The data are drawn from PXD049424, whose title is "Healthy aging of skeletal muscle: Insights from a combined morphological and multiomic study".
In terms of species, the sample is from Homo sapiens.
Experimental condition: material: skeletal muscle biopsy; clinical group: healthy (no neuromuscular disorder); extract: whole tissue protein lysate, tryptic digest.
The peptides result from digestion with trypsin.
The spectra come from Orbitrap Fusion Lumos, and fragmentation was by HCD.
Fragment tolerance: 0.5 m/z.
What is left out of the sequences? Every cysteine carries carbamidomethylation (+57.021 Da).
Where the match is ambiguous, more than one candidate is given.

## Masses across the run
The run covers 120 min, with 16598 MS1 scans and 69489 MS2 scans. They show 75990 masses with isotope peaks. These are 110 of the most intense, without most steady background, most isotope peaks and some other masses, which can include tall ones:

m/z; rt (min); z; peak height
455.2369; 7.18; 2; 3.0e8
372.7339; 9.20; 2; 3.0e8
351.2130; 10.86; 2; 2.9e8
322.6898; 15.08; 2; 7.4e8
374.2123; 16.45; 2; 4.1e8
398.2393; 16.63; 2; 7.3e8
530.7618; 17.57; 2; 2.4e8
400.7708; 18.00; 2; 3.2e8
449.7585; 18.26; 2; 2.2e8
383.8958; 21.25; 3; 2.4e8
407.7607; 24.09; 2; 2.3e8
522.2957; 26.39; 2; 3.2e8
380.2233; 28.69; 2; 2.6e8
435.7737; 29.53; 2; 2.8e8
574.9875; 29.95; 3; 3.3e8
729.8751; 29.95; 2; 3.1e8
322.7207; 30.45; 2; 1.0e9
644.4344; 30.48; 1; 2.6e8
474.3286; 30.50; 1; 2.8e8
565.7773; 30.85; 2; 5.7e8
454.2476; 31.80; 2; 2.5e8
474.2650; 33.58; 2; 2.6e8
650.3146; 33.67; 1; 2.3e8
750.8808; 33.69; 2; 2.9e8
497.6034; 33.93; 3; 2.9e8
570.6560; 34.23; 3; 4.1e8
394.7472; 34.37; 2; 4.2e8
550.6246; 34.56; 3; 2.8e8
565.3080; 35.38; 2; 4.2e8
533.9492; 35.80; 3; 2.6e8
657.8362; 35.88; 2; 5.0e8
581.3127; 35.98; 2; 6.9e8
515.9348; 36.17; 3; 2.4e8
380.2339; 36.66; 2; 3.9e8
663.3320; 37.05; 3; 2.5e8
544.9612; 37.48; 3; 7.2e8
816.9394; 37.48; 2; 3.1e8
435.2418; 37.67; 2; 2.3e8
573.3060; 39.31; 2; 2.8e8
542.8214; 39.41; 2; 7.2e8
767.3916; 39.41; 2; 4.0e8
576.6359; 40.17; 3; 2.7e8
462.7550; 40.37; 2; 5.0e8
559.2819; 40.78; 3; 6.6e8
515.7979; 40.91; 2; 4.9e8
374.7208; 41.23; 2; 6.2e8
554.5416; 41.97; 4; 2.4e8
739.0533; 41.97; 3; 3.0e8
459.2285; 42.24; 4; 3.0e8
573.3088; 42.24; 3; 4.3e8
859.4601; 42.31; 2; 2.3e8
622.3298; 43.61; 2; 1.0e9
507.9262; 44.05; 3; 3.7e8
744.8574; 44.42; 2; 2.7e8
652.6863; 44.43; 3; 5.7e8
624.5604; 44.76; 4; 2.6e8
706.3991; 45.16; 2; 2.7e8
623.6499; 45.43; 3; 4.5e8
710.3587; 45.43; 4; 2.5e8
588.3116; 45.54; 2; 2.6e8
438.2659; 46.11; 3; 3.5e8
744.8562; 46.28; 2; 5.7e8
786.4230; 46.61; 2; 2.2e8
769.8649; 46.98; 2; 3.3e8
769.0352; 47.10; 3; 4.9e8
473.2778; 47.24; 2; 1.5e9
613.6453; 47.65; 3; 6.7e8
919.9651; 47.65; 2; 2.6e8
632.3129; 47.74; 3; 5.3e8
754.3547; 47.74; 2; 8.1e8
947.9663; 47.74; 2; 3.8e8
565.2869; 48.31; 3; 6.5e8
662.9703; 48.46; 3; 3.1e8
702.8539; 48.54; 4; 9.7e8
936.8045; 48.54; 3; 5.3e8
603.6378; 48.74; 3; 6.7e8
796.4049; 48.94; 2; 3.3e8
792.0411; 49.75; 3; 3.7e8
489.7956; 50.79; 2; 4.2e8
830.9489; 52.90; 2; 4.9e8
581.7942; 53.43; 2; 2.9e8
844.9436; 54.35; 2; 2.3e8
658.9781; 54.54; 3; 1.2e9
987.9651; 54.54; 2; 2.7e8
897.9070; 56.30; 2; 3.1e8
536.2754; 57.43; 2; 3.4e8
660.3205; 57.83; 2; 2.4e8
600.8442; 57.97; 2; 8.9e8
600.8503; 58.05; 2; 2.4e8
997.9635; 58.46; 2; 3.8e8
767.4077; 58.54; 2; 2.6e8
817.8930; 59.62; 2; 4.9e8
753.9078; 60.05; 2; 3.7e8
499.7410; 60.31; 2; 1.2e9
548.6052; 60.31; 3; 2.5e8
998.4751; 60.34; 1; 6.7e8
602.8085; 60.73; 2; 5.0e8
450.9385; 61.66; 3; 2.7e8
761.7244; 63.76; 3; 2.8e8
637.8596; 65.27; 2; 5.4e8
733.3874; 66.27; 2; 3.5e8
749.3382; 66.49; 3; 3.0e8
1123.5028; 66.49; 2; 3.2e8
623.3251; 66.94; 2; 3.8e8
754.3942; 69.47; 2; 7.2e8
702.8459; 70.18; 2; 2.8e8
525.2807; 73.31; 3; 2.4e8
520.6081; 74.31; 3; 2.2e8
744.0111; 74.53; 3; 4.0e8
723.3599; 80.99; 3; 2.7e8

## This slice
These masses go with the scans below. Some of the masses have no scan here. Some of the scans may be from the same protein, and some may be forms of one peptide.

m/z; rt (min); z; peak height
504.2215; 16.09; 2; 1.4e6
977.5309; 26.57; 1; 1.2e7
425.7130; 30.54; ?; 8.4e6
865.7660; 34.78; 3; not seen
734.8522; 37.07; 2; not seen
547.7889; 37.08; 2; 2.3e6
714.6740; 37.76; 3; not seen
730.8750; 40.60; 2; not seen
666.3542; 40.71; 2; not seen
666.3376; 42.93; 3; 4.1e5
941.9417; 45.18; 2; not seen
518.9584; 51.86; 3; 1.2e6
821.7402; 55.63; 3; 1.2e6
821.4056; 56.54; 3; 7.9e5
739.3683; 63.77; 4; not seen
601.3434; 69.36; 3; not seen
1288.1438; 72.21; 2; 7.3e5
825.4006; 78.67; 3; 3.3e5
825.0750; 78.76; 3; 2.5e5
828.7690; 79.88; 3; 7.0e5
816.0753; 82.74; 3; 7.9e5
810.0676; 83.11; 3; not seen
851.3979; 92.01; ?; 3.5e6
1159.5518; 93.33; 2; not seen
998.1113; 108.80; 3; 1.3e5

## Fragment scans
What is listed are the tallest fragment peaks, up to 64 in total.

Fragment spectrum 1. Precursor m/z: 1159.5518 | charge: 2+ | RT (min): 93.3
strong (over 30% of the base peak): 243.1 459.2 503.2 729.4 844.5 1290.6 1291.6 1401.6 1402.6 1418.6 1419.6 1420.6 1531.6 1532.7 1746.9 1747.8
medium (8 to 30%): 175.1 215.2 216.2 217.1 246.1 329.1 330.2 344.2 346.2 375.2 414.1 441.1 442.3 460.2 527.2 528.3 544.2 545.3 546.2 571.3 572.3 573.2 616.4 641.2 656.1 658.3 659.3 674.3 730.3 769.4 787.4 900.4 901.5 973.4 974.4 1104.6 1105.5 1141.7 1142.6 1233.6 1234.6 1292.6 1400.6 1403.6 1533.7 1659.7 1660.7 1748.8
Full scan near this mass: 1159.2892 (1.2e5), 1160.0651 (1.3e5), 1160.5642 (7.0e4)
Identified fragments: 175.1 y1 +R | 246.1 y2 +A | 375.2 y3 +E | 503.2 y4 +Q | 616.4 y5 +I | 729.4 y6 +I | 844.5 y7 +D | 973.4 y8 +E | 1104.6 y9 +M | 1233.6 y10 +E | 1290.6 y11 +G | 1418.6 y12 +Q | 1531.6 y13 +I | 1659.7 y14 +Q | 1746.9 y15 +S | 243.1 b2 +LE | 344.2 b3 +T | 459.2 b4 +D | 572.3 b5 +I | 659.3 b6 +S | 787.4 b7 +Q | 900.4 b8 +I | 1400.6 y12-H2O | 1401.6 y12-NH3 | 441.1 b4-H2O | 641.2 b6-H2O | 769.4 b7-H2O | 215.2 a2 | 544.2 a5 | 460.2 b4 iso1 | 573.2 b5 iso1 | 730.3 y6 iso1 | 901.5 b8 iso1 | 1105.5 y9 iso1 | 1291.6 y11 iso1 | 1402.6 y12-NH3 iso1 | 1419.6 y12 iso1 | 1532.7 y13 iso1 | 1747.8 y15 iso1
Best candidate: LETDISQIQGEMEDIIQEAR - 0.90

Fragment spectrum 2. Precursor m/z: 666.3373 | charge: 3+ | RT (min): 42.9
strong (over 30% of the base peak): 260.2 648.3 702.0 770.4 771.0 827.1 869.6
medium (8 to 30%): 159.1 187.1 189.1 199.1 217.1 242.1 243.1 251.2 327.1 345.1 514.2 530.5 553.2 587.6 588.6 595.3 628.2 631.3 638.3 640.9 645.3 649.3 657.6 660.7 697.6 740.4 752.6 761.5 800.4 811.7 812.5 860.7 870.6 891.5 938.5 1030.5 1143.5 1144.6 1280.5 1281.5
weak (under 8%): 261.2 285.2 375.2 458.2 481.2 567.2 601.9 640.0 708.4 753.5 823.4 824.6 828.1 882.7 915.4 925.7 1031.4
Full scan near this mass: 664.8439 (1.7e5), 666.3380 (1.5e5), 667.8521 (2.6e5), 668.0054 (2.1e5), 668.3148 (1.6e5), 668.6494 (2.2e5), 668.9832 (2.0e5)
Identified fragments: 260.2 y2 +LK | 375.2 y3 +D | 530.5 y9++ | 587.6 y10++ +D | 645.3 y11++ +D | 702.0 y12++ +L | 770.4 y13++ +H | 514.2 y13+++ | 827.1 y14++ +I | 628.2 y16+++ +TQ | 217.1 b2 +DT | 345.1 b3 +Q | 458.2 b4 +I | 595.3 b5 +H | 708.4 b6 +L | 823.4 b7 +D | 938.5 b8 +D | 640.0 b11++ +ALR | 811.7 b14++ +SQE | 869.6 b15++ +D | 242.1 y2-H2O | 761.5 y13-H2O++ | 199.1 b2-H2O | 327.1 b3-H2O | 860.7 b15-H2O++ | 189.1 a2 | 567.2 a5 | 660.7 prec-H2O+++
Best candidate: DTQIHLDDALRSQEDLK - 0.50; alternatively DTQLHLDDALRSQEDLK - 0.50
I/L variants: identical fragment masses.

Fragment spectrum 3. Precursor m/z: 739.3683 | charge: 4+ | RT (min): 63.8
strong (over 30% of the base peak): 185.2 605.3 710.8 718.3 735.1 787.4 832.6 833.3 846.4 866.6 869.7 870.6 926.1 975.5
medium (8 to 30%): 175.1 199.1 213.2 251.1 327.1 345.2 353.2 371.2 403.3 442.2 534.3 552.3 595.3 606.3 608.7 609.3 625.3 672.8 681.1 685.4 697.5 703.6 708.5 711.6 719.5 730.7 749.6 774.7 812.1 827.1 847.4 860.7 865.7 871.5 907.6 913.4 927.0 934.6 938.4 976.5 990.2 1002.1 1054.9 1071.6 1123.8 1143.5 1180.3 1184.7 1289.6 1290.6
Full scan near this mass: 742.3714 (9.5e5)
Identified fragments: 175.1 y1 +R | 403.3 y3 +VE | 534.3 y4 +M | 605.3 y5 +A | 718.3 y6 +L | 846.4 y7 +Q | 975.5 y8 +E | 552.3 y9++ +K | 787.4 y20+++ | 833.3 y21+++ +H | 345.2 b3 +DTQ | 595.3 b5 +IH | 708.5 b6 +L | 938.4 b8 +DD | 869.7 b15++ | 1054.9 b18++ +LKE | 199.1 b2-H2O | 327.1 b3-H2O | 735.1 prec-H2O++++ | 606.3 y5 iso1 | 719.5 y6 iso1 | 847.4 y7 iso1 | 976.5 y8 iso1
Best candidate: DTQIHLDDALRSQ(+0.98)EDLKEQLAMVER - 0.35; alternatively DTQLHLDDALRSQ(+0.98)EDLKEQLAMVER - 0.35; alternatively DTQIHLDDALRSQEDLKEQLAMVER with an M+1 precursor - 0.20

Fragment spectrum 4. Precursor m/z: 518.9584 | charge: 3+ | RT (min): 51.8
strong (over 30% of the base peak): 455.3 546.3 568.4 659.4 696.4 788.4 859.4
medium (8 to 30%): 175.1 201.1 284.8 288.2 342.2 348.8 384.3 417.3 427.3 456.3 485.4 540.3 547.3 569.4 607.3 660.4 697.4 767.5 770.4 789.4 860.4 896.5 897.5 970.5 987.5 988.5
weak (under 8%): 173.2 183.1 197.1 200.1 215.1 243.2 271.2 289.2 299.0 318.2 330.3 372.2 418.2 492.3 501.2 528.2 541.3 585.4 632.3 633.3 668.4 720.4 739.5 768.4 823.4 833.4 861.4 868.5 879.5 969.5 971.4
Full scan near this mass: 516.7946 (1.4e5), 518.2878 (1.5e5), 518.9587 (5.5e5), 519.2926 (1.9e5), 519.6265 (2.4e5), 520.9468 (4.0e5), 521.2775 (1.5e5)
Identified fragments: 175.1 y1 +R | 288.2 y2 +L | 417.3 y3 +E | 546.3 y4 +E | 659.4 y5 +I | 330.3 y5++ | 788.4 y6 +E | 859.4 y7 +A | 987.5 y8 +Q | 607.3 y10++ +LL | 342.2 b3 +RAN | 455.3 b4 +L | 568.4 b5 +L | 284.8 b5++ | 696.4 b6 +Q | 348.8 b6++ | 767.5 b7 +A | 384.3 b7++ | 896.5 b8 +E | 271.2 y2-NH3 | 528.2 y4-H2O | 770.4 y6-H2O | 969.5 y8-H2O | 970.5 y8-NH3 | 485.4 y8-H2O++ | 879.5 b8-NH3 | 200.1 a2 | 427.3 a4 | 418.2 y3 iso1 | 456.3 b4 iso1 | 547.3 y4 iso1 | 569.4 b5 iso1 | 660.4 y5 iso1 | 697.4 b6 iso1 | 768.4 b7 iso1 | 789.4 y6 iso1 | 860.4 y7 iso1 | 897.5 b8 iso1 | 971.4 y8-NH3 iso1 | 988.5 y8 iso1
Best candidate: RANLLQAEIEELR - 0.99

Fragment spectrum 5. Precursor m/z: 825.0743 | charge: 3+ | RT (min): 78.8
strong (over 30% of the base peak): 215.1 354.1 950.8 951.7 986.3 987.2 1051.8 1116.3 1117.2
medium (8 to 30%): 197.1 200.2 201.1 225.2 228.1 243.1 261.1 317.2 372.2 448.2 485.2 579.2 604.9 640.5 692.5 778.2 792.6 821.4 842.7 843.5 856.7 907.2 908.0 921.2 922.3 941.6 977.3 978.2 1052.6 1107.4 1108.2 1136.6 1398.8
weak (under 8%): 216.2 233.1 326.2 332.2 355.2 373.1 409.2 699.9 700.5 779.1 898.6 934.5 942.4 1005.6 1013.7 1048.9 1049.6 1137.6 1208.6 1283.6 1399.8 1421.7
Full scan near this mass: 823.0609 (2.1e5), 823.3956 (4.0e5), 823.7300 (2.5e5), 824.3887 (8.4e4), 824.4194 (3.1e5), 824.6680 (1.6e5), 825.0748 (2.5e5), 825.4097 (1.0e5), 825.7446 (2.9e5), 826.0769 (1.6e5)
Identified fragments: 317.2 y3 +GLK | 448.2 y4 +M | 579.2 y5 +M | 692.5 y6 +I | 821.4 y7 +E | 934.5 y8 +L | 1005.6 y9 +A | 1398.8 y13 | 699.9 y13++ | 778.2 y14++ +R | 842.7 y15++ +E | 907.2 y16++ +E | 950.8 y17++ +S | 986.3 y18++ +A | 1051.8 y19++ +M | 1116.3 y20++ +E | 243.1 b2 +EI | 372.2 b3 +E | 1013.7 b18++ | 1283.6 y12-H2O | 941.6 y17-H2O++ | 977.3 y18-H2O++ | 225.2 b2-H2O | 354.1 b3-H2O | 485.2 b4-H2O | 215.1 a2 | 355.2 b3-H2O iso1 | 373.1 b3 iso1 | 1399.8 y13 iso1
Best candidate: EIEMASEERPPAQALEIMMGLK - 0.99

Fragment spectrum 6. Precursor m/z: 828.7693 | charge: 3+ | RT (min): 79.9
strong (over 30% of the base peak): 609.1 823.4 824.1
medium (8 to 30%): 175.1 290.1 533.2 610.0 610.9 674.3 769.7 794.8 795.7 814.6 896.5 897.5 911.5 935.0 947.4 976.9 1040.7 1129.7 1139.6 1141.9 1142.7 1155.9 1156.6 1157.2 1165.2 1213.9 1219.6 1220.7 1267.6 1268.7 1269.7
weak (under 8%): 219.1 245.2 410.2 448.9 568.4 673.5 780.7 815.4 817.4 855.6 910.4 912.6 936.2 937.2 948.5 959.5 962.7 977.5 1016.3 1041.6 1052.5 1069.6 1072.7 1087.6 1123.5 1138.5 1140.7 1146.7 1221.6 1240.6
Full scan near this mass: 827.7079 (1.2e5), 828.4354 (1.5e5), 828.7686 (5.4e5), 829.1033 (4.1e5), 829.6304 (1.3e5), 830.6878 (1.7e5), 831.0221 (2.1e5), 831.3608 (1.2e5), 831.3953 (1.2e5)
Identified fragments: 175.1 y1 +R | 533.2 y4 +QTE | 947.4 y8 | 609.1 y10++ +LR | 673.5 y11++ +E | 794.8 y13++ +IE | 568.4 b5 | 1139.6 b10 | 1268.7 b11 +E | 769.7 b13++ +LR | 855.6 b15++ +AT | 976.9 b17++ +LE | 1040.7 b18++ +Q | 1146.7 b20-H2O++ | 1155.9 b20++ or y20-H2O++ | 948.5 y8 iso1 | 1140.7 b10 iso1 | 1269.7 b11 iso1
Best candidate: RANLLQ(+0.98)AEIEELRATLEQTER - 0.35; alternatively RAN(+0.98)LLQAEIEELRATLEQTER - 0.05; alternatively none of these - 0.60
Too few site-determining ions to place the modification firmly.

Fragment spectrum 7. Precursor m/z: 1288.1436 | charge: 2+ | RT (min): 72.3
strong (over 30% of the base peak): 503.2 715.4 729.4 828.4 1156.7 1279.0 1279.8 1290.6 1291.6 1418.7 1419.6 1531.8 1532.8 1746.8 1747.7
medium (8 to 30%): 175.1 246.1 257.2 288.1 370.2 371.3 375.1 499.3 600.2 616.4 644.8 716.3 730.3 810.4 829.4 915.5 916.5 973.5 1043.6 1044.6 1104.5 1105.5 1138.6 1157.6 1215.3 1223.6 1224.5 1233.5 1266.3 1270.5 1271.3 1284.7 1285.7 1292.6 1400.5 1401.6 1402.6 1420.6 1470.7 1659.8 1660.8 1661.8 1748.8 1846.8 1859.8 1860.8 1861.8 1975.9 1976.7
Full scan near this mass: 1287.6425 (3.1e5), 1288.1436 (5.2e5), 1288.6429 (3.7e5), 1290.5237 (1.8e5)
Identified fragments: 175.1 y1 +R | 246.1 y2 +A | 375.1 y3 +E | 503.2 y4 +Q | 616.4 y5 +I | 729.4 y6 +I | 973.5 y8 +ED | 1104.5 y9 +M | 1233.5 y10 +E | 1290.6 y11 +G | 1418.7 y12 +Q | 1531.8 y13 +I | 1659.8 y14 +Q | 1746.8 y15 +S | 1859.8 y16 +I | 1223.6 y21++ | 257.2 b2 +KK | 370.2 b3 +L | 499.3 b4 +E | 600.2 b5 +T | 715.4 b6 +D | 828.4 b7 +I | 915.5 b8 +S | 1043.6 b9 +Q | 1156.7 b10 +I | 1284.7 b11 +Q | 1470.7 b13 +GE | 1401.6 y12-NH3 | 810.4 b7-H2O | 1138.6 b10-H2O | 1279.0 prec-H2O++ | 716.3 b6 iso1 | 730.3 y6 iso1 | 1044.6 b9 iso1 | 1105.5 y9 iso1 | 1157.6 b10 iso1 | 1285.7 b11 iso1 | 1291.6 y11 iso1 | 1402.6 y12-NH3 iso1 | 1419.6 y12 iso1 | 1660.8 y14 iso1 | 1747.7 y15 iso1
Best candidate: KKLETDISQIQGEMEDIIQEAR with an M+1 precursor - 0.40; alternatively KKLETDISQIQ(+0.98)GEMEDIIQEAR - 0.25; alternatively KKLETDISQ(+0.98)IQGEMEDIIQEAR - 0.20; alternatively none of these - 0.15

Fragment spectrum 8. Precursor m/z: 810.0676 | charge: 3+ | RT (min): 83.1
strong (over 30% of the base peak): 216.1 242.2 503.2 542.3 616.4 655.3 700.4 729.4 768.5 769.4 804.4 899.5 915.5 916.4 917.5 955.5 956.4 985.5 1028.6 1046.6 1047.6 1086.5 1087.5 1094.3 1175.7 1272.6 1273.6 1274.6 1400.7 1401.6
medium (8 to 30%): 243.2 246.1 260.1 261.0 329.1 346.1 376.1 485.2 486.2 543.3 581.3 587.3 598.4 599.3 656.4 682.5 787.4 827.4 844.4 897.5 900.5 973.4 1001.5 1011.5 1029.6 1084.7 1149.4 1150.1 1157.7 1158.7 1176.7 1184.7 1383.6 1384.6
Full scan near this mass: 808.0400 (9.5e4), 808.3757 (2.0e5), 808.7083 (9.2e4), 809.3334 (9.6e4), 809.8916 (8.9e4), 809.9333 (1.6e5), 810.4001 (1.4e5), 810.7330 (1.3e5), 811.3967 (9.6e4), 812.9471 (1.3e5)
Compared with scan 1, the neutral mass is about 110.09 Da heavier. The peaks in common include scan 1's y2, y4, y5, y6 and y7. Moved by the same mass: that scan's y11 to 1400.7 (y12 here).
Identified fragments: 246.1 y2 +AR | 503.2 y4 +QE | 616.4 y5 +I | 729.4 y6 +I | 844.4 y7 +D | 955.5 y8 +E(-18.01) | 1086.5 y9 +M | 1272.6 y11 +GE | 1400.7 y12 +Q | 1094.3 y19++ | 242.2 b2 +KL | 587.3 b5 +ETD | 700.4 b6 +I | 787.4 b7 +S | 915.5 b8 +Q | 1028.6 b9 +I | 485.2 y4-H2O | 486.2 y4-NH3 | 827.4 y7-NH3 | 1383.6 y12-NH3 | 682.5 b6-H2O | 897.5 b8-H2O | 1011.5 b9-NH3 | 598.4 b11-H2O++ or y5-H2O | 804.4 prec-H2O+++ | 916.4 b8 iso1 | 1273.6 y11 iso1 | 1384.6 y12-NH3 iso1
Best candidate: KLETDISQIQGEME(-18.01)DIIQEAR - 0.55; alternatively KLETDISQIQGE(-18.01)MEDIIQEAR - 0.20; alternatively KLETDISQIQGEMED(-18.01)IIQEAR - 0.10; alternatively none of these - 0.15
Too few site-determining ions to place the modification firmly.

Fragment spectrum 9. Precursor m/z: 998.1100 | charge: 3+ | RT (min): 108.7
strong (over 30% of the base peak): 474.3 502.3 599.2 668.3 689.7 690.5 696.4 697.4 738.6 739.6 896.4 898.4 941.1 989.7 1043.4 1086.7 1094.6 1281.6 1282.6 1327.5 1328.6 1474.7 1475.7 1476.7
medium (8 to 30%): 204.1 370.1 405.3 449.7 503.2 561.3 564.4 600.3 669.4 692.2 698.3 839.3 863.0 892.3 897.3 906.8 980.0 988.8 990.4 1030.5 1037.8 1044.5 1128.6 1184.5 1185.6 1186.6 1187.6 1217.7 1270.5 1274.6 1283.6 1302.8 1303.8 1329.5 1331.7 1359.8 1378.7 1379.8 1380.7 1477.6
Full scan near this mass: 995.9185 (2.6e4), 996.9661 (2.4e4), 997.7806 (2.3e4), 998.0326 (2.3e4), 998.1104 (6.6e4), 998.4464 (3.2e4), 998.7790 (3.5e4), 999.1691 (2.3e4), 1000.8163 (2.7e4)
Identified fragments: 561.3 y5 | 692.2 y6 +M | 839.3 y7 +F | 896.4 y8 +G | 1043.4 y9 +F | 1270.5 y12 +GGL | 1327.5 y13 +G | 1474.7 y14 +F | 863.0 y16++ +HI | 980.0 y18++ +FS | 1302.8 y25++ | 1359.8 y27++ +GG | 502.3 b7 | 370.1 b5-H2O | 892.3 a11 | 906.8 y27+++ or y17++ | 503.2 b7 iso1 | 897.3 y8 iso1 | 1044.5 y9 iso1
Best candidate: EGSGGGGGMDDIFSHIFGGGLFGFMGNQSR with an M+1 precursor - 0.70; alternatively none of these - 0.30

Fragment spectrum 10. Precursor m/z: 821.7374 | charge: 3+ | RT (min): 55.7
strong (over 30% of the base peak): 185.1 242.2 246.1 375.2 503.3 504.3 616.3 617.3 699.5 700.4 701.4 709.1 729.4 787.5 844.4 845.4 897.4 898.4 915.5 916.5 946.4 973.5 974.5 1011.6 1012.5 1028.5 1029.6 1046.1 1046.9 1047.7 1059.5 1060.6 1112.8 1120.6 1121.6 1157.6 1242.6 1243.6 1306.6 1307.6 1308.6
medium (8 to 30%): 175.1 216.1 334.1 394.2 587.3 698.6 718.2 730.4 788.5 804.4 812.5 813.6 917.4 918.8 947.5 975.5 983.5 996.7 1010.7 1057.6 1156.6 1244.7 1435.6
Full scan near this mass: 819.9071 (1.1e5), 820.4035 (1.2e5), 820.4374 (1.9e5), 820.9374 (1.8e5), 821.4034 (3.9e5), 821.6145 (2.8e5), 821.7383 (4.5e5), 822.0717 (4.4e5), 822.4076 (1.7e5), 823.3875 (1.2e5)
Identified fragments: 175.1 y1 +R | 246.1 y2 +A | 375.2 y3 +E | 617.3 y5 +IQ(+0.98) | 730.4 y6 +I | 845.4 y7 +D | 974.5 y8 +E | 1307.6 y11 +GEM(+15.99) | 1435.6 y12 +Q | 718.2 y12++ | 996.7 y17++ | 1046.9 y18++ +T | 242.2 b2 +KL | 587.3 b5 +ETD | 700.4 b6 +I | 787.5 b7 +S | 394.2 b7++ | 915.5 b8 +Q | 1028.5 b9 +I | 1156.6 b10 +Q | 897.4 b8-H2O | 701.4 b6 iso1 | 975.5 y8 iso1 | 1308.6 y11 iso1
Best candidate: KLETDISQIQGEM(+15.99)EDIIQ(+0.98)EAR - 0.45; alternatively KLETDISQIQ(+0.98)GEM(+15.99)EDIIQEAR - 0.30; alternatively KLETDISQIQGEM(+15.99)EDIIQEAR with an M+1 precursor - 0.10; alternatively KLETDISQ(+0.98)IQGEM(+15.99)EDIIQEAR - 0.05

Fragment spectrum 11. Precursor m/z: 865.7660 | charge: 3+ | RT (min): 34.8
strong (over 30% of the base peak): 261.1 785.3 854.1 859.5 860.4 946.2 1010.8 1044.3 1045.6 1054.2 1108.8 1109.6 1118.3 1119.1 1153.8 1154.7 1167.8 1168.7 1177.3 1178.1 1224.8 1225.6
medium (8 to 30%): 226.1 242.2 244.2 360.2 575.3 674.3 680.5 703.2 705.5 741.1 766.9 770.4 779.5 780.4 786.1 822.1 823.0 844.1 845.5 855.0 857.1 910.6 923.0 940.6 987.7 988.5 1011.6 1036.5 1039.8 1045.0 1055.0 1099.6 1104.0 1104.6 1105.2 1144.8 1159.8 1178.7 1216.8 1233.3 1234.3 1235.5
Identified fragments: 261.1 y2 +NK | 360.2 y3 +V | 575.3 y5 +SQ | 680.5 y12++ | 780.4 y14++ +AE | 1235.5 b10 | 854.1 b14++ | 910.6 b15++ +I | 946.2 b16++ +A | 1010.8 b17++ +E | 1054.2 b18++ +S | 703.2 b18+++ | 1118.3 b19++ +Q | 1167.8 b20++ +V | 1224.8 b21++ +N | 244.2 y2-NH3 | 1045.0 b18-H2O++ | 242.2 a2 | 859.5 prec-H2O+++
Best candidate: RIQHELEEAEERADIAESQVNK with an M+1 precursor - 0.80; alternatively RIQHELEEAEERADIAESQ(+0.98)VNK - 0.05; alternatively none of these - 0.15

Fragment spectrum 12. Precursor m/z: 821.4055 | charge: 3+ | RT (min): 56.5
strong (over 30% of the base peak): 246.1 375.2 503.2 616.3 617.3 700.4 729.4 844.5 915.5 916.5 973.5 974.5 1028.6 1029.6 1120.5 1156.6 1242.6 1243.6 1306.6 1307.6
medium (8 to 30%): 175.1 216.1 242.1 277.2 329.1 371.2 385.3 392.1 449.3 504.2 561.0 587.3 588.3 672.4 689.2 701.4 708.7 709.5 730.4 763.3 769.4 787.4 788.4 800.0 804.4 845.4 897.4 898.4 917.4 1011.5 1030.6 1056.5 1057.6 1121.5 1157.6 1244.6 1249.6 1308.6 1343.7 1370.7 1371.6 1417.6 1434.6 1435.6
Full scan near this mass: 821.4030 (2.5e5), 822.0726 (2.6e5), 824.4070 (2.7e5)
Relative to scan 1, the neutral mass is about 144.11 Da heavier. Recurring here: that scan's y1, y2, y3, y4, y5, y6, y7 and y8. Shifted by that mass: that scan's y11 to 1434.6 (y12 here).
Identified fragments: 175.1 y1 +R | 246.1 y2 +A | 375.2 y3 +E | 503.2 y4 +Q | 616.3 y5 +I | 729.4 y6 +I | 844.5 y7 +D | 973.5 y8 +E | 1120.5 y9 +M(+15.99) | 561.0 y9++ | 1249.6 y10 +E | 1306.6 y11 +G | 1434.6 y12 +Q | 242.1 b2 +KL | 371.2 b3 +E | 587.3 b5 +TD | 700.4 b6 +I | 787.4 b7 +S | 915.5 b8 +Q | 1028.6 b9 +I | 1156.6 b10 +Q | 1417.6 y12-NH3 | 769.4 b7-H2O | 897.4 b8-H2O | 1011.5 b9-NH3 | 504.2 y4 iso1 | 588.3 b5 iso1 | 617.3 y5 iso1 | 701.4 b6 iso1 | 730.4 y6 iso1 | 845.4 y7 iso1 | 916.5 b8 iso1 | 974.5 y8 iso1 | 1029.6 b9 iso1 | 1121.5 y9 iso1 | 1157.6 b10 iso1 | 1307.6 y11 iso1 | 1435.6 y12 iso1
Best candidate: KLETDISQIQGEM(+15.99)EDIIQEAR - 0.99

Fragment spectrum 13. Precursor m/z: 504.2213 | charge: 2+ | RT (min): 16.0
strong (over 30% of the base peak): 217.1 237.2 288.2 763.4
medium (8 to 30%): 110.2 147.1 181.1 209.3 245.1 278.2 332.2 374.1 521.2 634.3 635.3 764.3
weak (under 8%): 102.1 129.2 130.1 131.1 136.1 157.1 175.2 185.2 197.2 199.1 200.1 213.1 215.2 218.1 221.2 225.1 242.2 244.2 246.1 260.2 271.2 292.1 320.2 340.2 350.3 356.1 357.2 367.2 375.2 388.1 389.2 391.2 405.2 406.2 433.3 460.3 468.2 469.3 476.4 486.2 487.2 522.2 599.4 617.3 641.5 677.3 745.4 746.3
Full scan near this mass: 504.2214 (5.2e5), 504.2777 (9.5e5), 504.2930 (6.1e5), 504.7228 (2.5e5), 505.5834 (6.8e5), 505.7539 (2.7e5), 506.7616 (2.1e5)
Identified fragments: 147.1 y1 +K | 278.2 y2 +M | 406.2 y3 +Q | 521.2 y4 +D | 634.3 y5 +I | 763.4 y6 +E | 245.1 b2 +DE | 374.1 b3 +E | 260.2 y2-H2O | 389.2 y3-NH3 | 617.3 y5-NH3 | 745.4 y6-H2O | 356.1 b3-H2O | 217.1 a2 | 522.2 y4 iso1 | 635.3 y5 iso1 | 764.3 y6 iso1
Best candidate: DEEIDQMK - 0.99

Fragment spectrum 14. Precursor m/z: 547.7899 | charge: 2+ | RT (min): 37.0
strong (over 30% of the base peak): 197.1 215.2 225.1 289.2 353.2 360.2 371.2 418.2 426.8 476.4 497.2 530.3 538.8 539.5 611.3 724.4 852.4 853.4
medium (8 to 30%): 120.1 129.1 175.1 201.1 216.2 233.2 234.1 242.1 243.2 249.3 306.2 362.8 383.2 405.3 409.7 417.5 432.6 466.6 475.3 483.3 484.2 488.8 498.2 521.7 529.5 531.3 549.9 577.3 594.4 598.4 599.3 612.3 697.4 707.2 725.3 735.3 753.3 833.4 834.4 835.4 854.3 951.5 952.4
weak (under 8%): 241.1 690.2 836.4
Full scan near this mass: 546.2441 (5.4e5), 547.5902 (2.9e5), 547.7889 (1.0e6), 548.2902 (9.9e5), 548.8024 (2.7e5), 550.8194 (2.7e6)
Identified fragments: 175.1 y1 +R | 289.2 y2 +N | 360.2 y3 +A | 497.2 y4 +H | 249.3 y4++ | 611.3 y5 +N | 306.2 y5++ | 724.4 y6 +L | 362.8 y6++ | 852.4 y7 +Q | 426.8 y7++ | 483.3 y8++ +I | 243.2 b2 +EI | 371.2 b3 +Q | 598.4 b5 +LN | 735.3 b6 +H | 835.4 y7-NH3 | 225.1 b2-H2O | 353.2 b3-H2O | 215.2 a2 | 538.8 prec-H2O++ | 498.2 y4 iso1 | 599.3 b5 iso1 | 612.3 y5 iso1 | 725.3 y6 iso1 | 836.4 y7-NH3 iso1 | 853.4 y7 iso1
Best candidate: EIQLNHANR - 0.99

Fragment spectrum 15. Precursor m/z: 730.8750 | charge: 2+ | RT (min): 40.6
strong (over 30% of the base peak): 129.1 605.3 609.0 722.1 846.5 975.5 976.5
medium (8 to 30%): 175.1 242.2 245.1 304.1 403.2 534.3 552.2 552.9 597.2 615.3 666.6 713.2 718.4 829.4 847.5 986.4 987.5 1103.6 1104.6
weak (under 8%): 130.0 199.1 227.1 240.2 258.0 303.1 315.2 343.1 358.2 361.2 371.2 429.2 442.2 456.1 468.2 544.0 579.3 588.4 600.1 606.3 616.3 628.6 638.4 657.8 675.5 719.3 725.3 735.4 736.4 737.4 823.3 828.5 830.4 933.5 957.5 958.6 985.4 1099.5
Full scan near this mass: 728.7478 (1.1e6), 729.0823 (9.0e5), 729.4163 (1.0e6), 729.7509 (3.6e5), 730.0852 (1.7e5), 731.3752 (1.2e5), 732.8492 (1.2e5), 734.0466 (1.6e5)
Identified fragments: 175.1 y1 +R | 304.1 y2 +E | 403.2 y3 +V | 534.3 y4 +M | 605.3 y5 +A | 718.4 y6 +L | 846.5 y7 +Q | 975.5 y8 +E | 1103.6 y9 +K | 552.2 y9++ | 609.0 y10++ +L | 666.6 y11++ +D | 245.1 b2 +ED | 358.2 b3 +L | 615.3 b5 +KE | 829.4 y7-NH3 | 957.5 y8-H2O | 227.1 b2-H2O | 468.2 b4-H2O | 597.2 b5-H2O | 725.3 b6-H2O | 722.1 prec-H2O++ | 606.3 y5 iso1 | 616.3 b5 iso1 | 719.3 y6 iso1 | 830.4 y7-NH3 iso1 | 847.5 y7 iso1 | 958.6 y8-H2O iso1 | 976.5 y8 iso1 | 1104.6 y9 iso1
Best candidate: EDLKEQLAMVER - 0.99

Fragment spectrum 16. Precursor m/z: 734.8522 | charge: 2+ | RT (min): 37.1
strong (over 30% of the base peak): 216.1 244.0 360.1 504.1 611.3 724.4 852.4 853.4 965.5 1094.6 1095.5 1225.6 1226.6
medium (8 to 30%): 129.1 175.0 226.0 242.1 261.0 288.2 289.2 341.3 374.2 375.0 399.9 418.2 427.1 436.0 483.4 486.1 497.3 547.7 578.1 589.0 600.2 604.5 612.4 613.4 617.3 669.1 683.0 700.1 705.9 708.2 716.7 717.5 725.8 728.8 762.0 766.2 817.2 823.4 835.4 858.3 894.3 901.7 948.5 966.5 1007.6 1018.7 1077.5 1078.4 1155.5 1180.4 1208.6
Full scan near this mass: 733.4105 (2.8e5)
Relative to scan 14, this peptide measures about 374.12 Da heavier. Shared peaks include scan 14's y1, y2, y3, y4, y5, y6, y7 and y8++. Shifted by that mass, divided by the ion's charge: scan 14's b2 to 617.3 (b5 here), y7++ to 613.4 (y10++ here).
Identified fragments: 175.0 y1 +R | 289.2 y2 +N | 360.1 y3 +A | 497.3 y4 +H | 611.3 y5 +N | 724.4 y6 +L | 852.4 y7 +Q | 965.5 y8 +I | 483.4 y8++ | 1094.6 y9 +E | 1225.6 y10 +M | 613.4 y10++ | 244.0 b2 +NE | 375.0 b3 +M | 504.1 b4 +E | 617.3 b5 +I | 858.3 b7 +QL | 1180.4 b10 +NHA | 948.5 y8-NH3 | 1077.5 y9-NH3 | 1208.6 y10-NH3 | 226.0 b2-H2O | 486.1 b4-H2O | 600.2 b5-NH3 | 216.1 a2 | 725.8 prec-H2O++ | 612.4 y5 iso1 | 853.4 y7 iso1 | 966.5 y8 iso1 | 1095.5 y9 iso1 | 1226.6 y10 iso1
Best candidate: NEMEIQLNHANR - 0.99

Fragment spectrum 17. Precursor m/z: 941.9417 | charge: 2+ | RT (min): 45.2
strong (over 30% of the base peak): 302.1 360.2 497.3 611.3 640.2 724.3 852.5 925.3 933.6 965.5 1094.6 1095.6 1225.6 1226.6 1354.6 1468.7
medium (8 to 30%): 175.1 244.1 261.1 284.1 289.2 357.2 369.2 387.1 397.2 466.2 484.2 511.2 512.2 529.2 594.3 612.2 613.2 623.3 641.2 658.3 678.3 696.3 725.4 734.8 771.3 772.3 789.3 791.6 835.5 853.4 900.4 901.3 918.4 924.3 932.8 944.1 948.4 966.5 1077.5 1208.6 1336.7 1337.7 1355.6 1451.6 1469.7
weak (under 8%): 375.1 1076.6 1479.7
Relative to scan 16, this peptide measures about 414.18 Da heavier. The peaks in common include scan 16's y4, y5, y6, y7, y8, y9, y10 and y10++. Shifted by that mass: that scan's b2 to 658.3 (b6 here), b3 to 789.3 (b7 here), b4 to 918.4 (b8 here).
Identified fragments: 175.1 y1 +R | 289.2 y2 +N | 360.2 y3 +A | 497.3 y4 +H | 611.3 y5 +N | 724.3 y6 +L | 852.5 y7 +Q | 965.5 y8 +I | 1094.6 y9 +E | 1225.6 y10 +M | 613.2 y10++ | 1354.6 y11 +E | 678.3 y11++ | 1468.7 y12 +N | 734.8 y12++ | 791.6 y13++ +L | 302.1 b3 +EGD | 529.2 b5 +LN | 658.3 b6 +E | 789.3 b7 +M | 918.4 b8 +E | 594.3 y5-NH3 | 835.5 y7-NH3 | 1076.6 y9-H2O | 1077.5 y9-NH3 | 1208.6 y10-NH3 | 1336.7 y11-H2O | 1451.6 y12-NH3 | 284.1 b3-H2O | 397.2 b4-H2O | 511.2 b5-H2O | 512.2 b5-NH3 | 640.2 b6-H2O | 771.3 b7-H2O | 772.3 b7-NH3 | 900.4 b8-H2O | 387.1 a4 | 932.8 prec-H2O++ | 612.2 y5 iso1 | 725.4 y6 iso1 | 853.4 y7 iso1 | 966.5 y8 iso1 | 1095.6 y9 iso1 | 1226.6 y10 iso1 | 1355.6 y11 iso1 | 1469.7 y12 iso1
Best candidate: EGDLNEMEIQLNHANR - 0.99

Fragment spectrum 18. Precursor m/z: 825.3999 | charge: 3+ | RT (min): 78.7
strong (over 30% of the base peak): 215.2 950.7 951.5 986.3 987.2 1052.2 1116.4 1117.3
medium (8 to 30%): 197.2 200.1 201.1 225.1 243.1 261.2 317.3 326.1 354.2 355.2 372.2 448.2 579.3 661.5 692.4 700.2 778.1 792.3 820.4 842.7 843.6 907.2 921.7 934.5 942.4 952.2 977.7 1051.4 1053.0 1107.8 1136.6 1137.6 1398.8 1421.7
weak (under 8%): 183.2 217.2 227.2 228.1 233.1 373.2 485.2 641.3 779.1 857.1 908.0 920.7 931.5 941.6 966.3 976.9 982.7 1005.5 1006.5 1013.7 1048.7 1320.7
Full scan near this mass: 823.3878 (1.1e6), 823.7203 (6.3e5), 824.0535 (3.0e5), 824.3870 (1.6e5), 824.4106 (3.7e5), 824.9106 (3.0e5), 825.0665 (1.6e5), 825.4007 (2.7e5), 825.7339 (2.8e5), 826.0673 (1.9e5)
Against scan 5, the neutral mass is about 0.98 Da heavier. Shared peaks include that scan's y6, y8, y9, y13++, y17++, y18++, y19++ and y20++.
Identified fragments: 317.3 y3 +GLK | 448.2 y4 +M | 579.3 y5 +M | 692.4 y6 +I | 934.5 y8 +LE | 1005.5 y9 +A | 700.2 y13++ | 950.7 y17++ | 986.3 y18++ +A | 1052.2 y19++ +M | 1116.4 y20++ +E | 243.1 b2 +EI | 372.2 b3 +E | 977.7 y18-H2O++ | 225.1 b2-H2O | 354.2 b3-H2O | 485.2 b4-H2O | 215.2 a2 | 942.4 y17-NH3++ or y17-H2O++ | 1107.8 y20-H2O++ or b20++ | 355.2 b3-H2O iso1 | 373.2 b3 iso1
Best candidate: EIEMASEERPPAQ(+0.98)ALEIMMGLK - 0.65; alternatively EIEMASEERPPAQALEIMMGLK with an M+1 precursor - 0.25
The extra dalton could be deamidation or an isotope peak.

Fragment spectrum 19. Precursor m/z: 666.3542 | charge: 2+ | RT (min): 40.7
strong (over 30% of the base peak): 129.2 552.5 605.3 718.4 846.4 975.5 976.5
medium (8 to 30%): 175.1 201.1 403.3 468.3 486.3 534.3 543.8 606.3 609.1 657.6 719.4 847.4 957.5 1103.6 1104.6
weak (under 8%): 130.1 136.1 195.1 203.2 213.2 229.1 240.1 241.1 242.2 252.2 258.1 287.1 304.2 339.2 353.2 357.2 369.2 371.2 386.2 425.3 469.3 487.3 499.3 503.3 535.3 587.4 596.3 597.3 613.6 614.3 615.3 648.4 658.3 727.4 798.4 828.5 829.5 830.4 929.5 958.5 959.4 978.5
Compared with scan 15, the neutral mass is about 129.04 Da lighter. Shared peaks include scan 15's y4, y5, y6, y7, y8, y9, y9++ and y10++. Moved by the same mass: scan 15's b3 to 229.1 (b2 here), b5 to 486.3 (b4 here).
Identified fragments: 175.1 y1 +R | 304.2 y2 +E | 403.3 y3 +V | 534.3 y4 +M | 605.3 y5 +A | 718.4 y6 +L | 846.4 y7 +Q | 975.5 y8 +E | 1103.6 y9 +K | 552.5 y9++ | 609.1 y10++ +L | 229.1 b2 +DL | 357.2 b3 +K | 486.3 b4 +E | 614.3 b5 +Q | 727.4 b6 +L | 798.4 b7 +A | 929.5 b8 +M | 287.1 y2-NH3 | 386.2 y3-NH3 | 587.4 y5-H2O | 828.5 y7-H2O | 829.5 y7-NH3 | 957.5 y8-H2O | 339.2 b3-H2O | 468.3 b4-H2O | 596.3 b5-H2O | 201.1 a2 | 543.8 y9-H2O++ or y9-NH3++ | 657.6 prec-H2O++ | 487.3 b4 iso1 | 535.3 y4 iso1 | 606.3 y5 iso1 | 615.3 b5 iso1 | 719.4 y6 iso1 | 830.4 y7-NH3 iso1 | 847.4 y7 iso1 | 976.5 y8 iso1 | 1104.6 y9 iso1
Best candidate: DLKEQLAMVER - 0.99

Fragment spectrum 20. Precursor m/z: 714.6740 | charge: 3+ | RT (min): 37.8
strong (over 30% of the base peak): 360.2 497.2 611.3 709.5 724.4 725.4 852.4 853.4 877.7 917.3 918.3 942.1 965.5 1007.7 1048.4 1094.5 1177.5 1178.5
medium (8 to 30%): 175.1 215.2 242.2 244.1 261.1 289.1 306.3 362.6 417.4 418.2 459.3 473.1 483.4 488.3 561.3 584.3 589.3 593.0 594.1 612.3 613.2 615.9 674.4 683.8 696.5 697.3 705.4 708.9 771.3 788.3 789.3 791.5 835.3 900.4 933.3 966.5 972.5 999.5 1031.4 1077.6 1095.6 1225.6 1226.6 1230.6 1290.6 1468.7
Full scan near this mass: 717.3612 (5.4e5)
Against scan 17, the neutral mass is about 259.13 Da heavier. Shared peaks include that scan's y5, y6, y7, y8, y9, y10, y12 and y13++. Shifted by that mass: that scan's b3 to 561.3 (b5 here), b5 to 788.3 (b7 here), b6 to 917.3 (b8 here), b7 to 1048.4 (b9 here), b8 to 1177.5 (b10 here).
Identified fragments: 175.1 y1 +R | 289.1 y2 +N | 360.2 y3 +A | 497.2 y4 +H | 611.3 y5 +N | 306.3 y5++ | 724.4 y6 +L | 362.6 y6++ | 852.4 y7 +Q | 965.5 y8 +I | 483.4 y8++ | 1094.5 y9 +E | 1225.6 y10 +M | 1468.7 y12 +NE | 791.5 y13++ +L | 877.7 y15++ +GD | 942.1 y16++ +E | 1007.7 y17++ +M | 561.3 b5 | 674.4 b6 +L | 788.3 b7 +N | 917.3 b8 +E | 459.3 b8++ | 1048.4 b9 +M | 1177.5 b10 +E | 589.3 b10++ | 1290.6 b11 +I | 835.3 y7-NH3 | 1077.6 y9-NH3 | 242.2 b2-H2O | 771.3 b7-NH3 | 900.4 b8-NH3 | 1031.4 b9-NH3 | 418.2 a4 | 708.9 prec-H2O+++ | 612.3 y5 iso1 | 725.4 y6 iso1 | 853.4 y7 iso1 | 918.3 b8 iso1 | 966.5 y8 iso1 | 1095.6 y9 iso1 | 1178.5 b10 iso1 | 1226.6 y10 iso1
Best candidate: KMEGDLNEMEIQLNHANR - 0.99

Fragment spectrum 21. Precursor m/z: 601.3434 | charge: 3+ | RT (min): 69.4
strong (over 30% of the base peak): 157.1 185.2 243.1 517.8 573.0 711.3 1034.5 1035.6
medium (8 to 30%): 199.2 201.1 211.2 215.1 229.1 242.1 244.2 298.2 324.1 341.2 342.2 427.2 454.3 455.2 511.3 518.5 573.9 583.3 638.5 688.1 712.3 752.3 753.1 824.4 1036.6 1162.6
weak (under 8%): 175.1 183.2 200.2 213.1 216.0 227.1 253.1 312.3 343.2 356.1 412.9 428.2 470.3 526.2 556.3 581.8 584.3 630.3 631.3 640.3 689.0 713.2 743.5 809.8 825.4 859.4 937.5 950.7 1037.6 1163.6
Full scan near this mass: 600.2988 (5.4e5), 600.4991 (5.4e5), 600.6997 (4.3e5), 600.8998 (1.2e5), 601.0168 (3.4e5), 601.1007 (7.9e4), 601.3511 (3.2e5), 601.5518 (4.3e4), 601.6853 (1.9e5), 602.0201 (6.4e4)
Identified fragments: 175.1 y1 +R | 511.3 y4 +HQA | 640.3 y5 +E | 711.3 y6 +A | 824.4 y7 +I | 412.9 y7++ | 937.5 y8 +L | 1034.5 y9 +P | 517.8 y9++ | 185.2 b2 +AL | 298.2 b3 +I | 427.2 b4 +E | 526.2 b5 +V | 1162.6 b11 | 229.1 y2-NH3 | 573.0 b11-H2O++ | 157.1 a2 or y1-H2O | 712.3 y6 iso1 | 825.4 y7 iso1 | 1035.6 y9 iso1
Best candidate: ALIEVLQ(+0.98)PLIAEHQAR - 0.50; alternatively ALIEVLQPLIAEHQAR with an M+1 precursor - 0.40
The extra dalton could be deamidation or an isotope peak.

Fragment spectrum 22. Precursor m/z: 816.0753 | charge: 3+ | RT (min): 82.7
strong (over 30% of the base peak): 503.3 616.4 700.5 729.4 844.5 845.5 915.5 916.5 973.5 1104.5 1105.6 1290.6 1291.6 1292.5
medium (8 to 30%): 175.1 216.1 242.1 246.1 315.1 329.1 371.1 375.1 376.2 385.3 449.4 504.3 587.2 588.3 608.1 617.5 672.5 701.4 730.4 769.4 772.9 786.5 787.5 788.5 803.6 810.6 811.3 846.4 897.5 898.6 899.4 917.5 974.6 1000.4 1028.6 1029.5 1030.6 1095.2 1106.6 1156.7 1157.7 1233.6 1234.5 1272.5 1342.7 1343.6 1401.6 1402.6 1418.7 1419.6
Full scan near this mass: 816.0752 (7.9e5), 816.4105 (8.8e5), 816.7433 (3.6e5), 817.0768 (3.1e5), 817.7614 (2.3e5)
Against scan 12, the neutral mass is about 15.99 Da lighter. The peaks in common include that scan's y1, y2, y3, y4, y5, y6, y7 and y8. Shifted by that mass: that scan's y9 to 1104.5, y10 to 1233.6, y11 to 1290.6, y12 to 1418.7.
Identified fragments: 175.1 y1 +R | 246.1 y2 +A | 375.1 y3 +E | 503.3 y4 +Q | 616.4 y5 +I | 729.4 y6 +I | 844.5 y7 +D | 973.5 y8 +E | 1104.5 y9 +M | 1233.6 y10 +E | 1290.6 y11 +G | 1418.7 y12 +Q | 242.1 b2 +KL | 371.1 b3 +E | 587.2 b5 +TD | 700.5 b6 +I | 787.5 b7 +S | 915.5 b8 +Q | 1028.6 b9 +I | 1156.7 b10 +Q | 1342.7 b12 +GE | 1401.6 y12-NH3 | 769.4 b7-H2O | 897.5 b8-H2O | 504.3 y4 iso1 | 730.4 y6 iso1 | 845.5 y7 iso1 | 916.5 b8 iso1 | 974.6 y8 iso1 | 1029.5 b9 iso1 | 1105.6 y9 iso1 | 1157.7 b10 iso1 | 1234.5 y10 iso1 | 1291.6 y11 iso1 | 1343.6 b12 iso1 | 1402.6 y12-NH3 iso1
Best candidate: KLETDISQIQGEMEDIIQEAR - 0.99

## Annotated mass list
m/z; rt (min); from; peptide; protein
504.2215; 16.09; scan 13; DEEIDQMK; MYH1
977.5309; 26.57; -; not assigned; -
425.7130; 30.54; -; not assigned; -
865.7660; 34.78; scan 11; RIQHELEEAEERADIAESQVNK with an M+1 precursor (modification uncertain); MYH1
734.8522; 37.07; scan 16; NEMEIQLNHANR; MYH1 (or a close relative)
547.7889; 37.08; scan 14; EIQLNHANR; MYH1 (or a close relative)
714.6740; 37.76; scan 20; KMEGDLNEMEIQLNHANR; MYH1 (or a close relative)
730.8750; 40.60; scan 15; EDLKEQLAMVER; MYH1 (or a close relative)
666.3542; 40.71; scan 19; DLKEQLAMVER; MYH1 (or a close relative)
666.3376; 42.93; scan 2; DTQIHLDDALRSQEDLK (I or L uncertain); MYH1 (or a close relative)
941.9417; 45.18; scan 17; EGDLNEMEIQLNHANR; MYH1 (or a close relative)
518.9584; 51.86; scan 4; RANLLQAEIEELR; MYH1 (or a close relative)
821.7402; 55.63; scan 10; KLETDISQIQGEM(+15.99)EDIIQ(+0.98)EAR (modification uncertain); MYH1
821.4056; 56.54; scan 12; KLETDISQIQGEM(+15.99)EDIIQEAR; MYH1
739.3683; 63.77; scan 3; DTQIHLDDALRSQ(+0.98)EDLKEQLAMVER (I or L uncertain); MYH1 (or a close relative)
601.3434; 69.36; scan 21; ALIEVLQ(+0.98)PLIAEHQAR (uncertain); WARS1
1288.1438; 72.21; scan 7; KKLETDISQIQGEMEDIIQEAR with an M+1 precursor (modification uncertain); MYH1
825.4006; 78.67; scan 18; EIEMASEERPPAQ(+0.98)ALEIMMGLK (uncertain); MAP4
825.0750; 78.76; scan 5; EIEMASEERPPAQALEIMMGLK; MAP4
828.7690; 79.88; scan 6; RANLLQ(+0.98)AEIEELRATLEQTER (only a guess); MYH1 (or a close relative), if the peptide is right
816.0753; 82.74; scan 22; KLETDISQIQGEMEDIIQEAR; MYH1
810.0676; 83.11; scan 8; KLETDISQIQGEME(-18.01)DIIQEAR (site uncertain); MYH1
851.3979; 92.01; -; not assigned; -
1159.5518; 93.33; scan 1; LETDISQIQGEMEDIIQEAR; MYH1
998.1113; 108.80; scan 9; EGSGGGGGMDDIFSHIFGGGLFGFMGNQSR with an M+1 precursor (uncertain); DNAJA2, if the peptide is right

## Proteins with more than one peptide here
- Scans 1, 2, 3, 4, 7, 8, 10, 11, 12, 13, 14, 15, 16, 17, 19, 20 and 22: 14 peptides of Myosin-1 (MYH1, P12882). These scans cover residues 1584-1591, 1621-1638, 1656-1693, 1732-1753 and 1902-1923 of its 1939 residues. 9 of the peptides could also come from a close relative. Scan 6 may belong here too.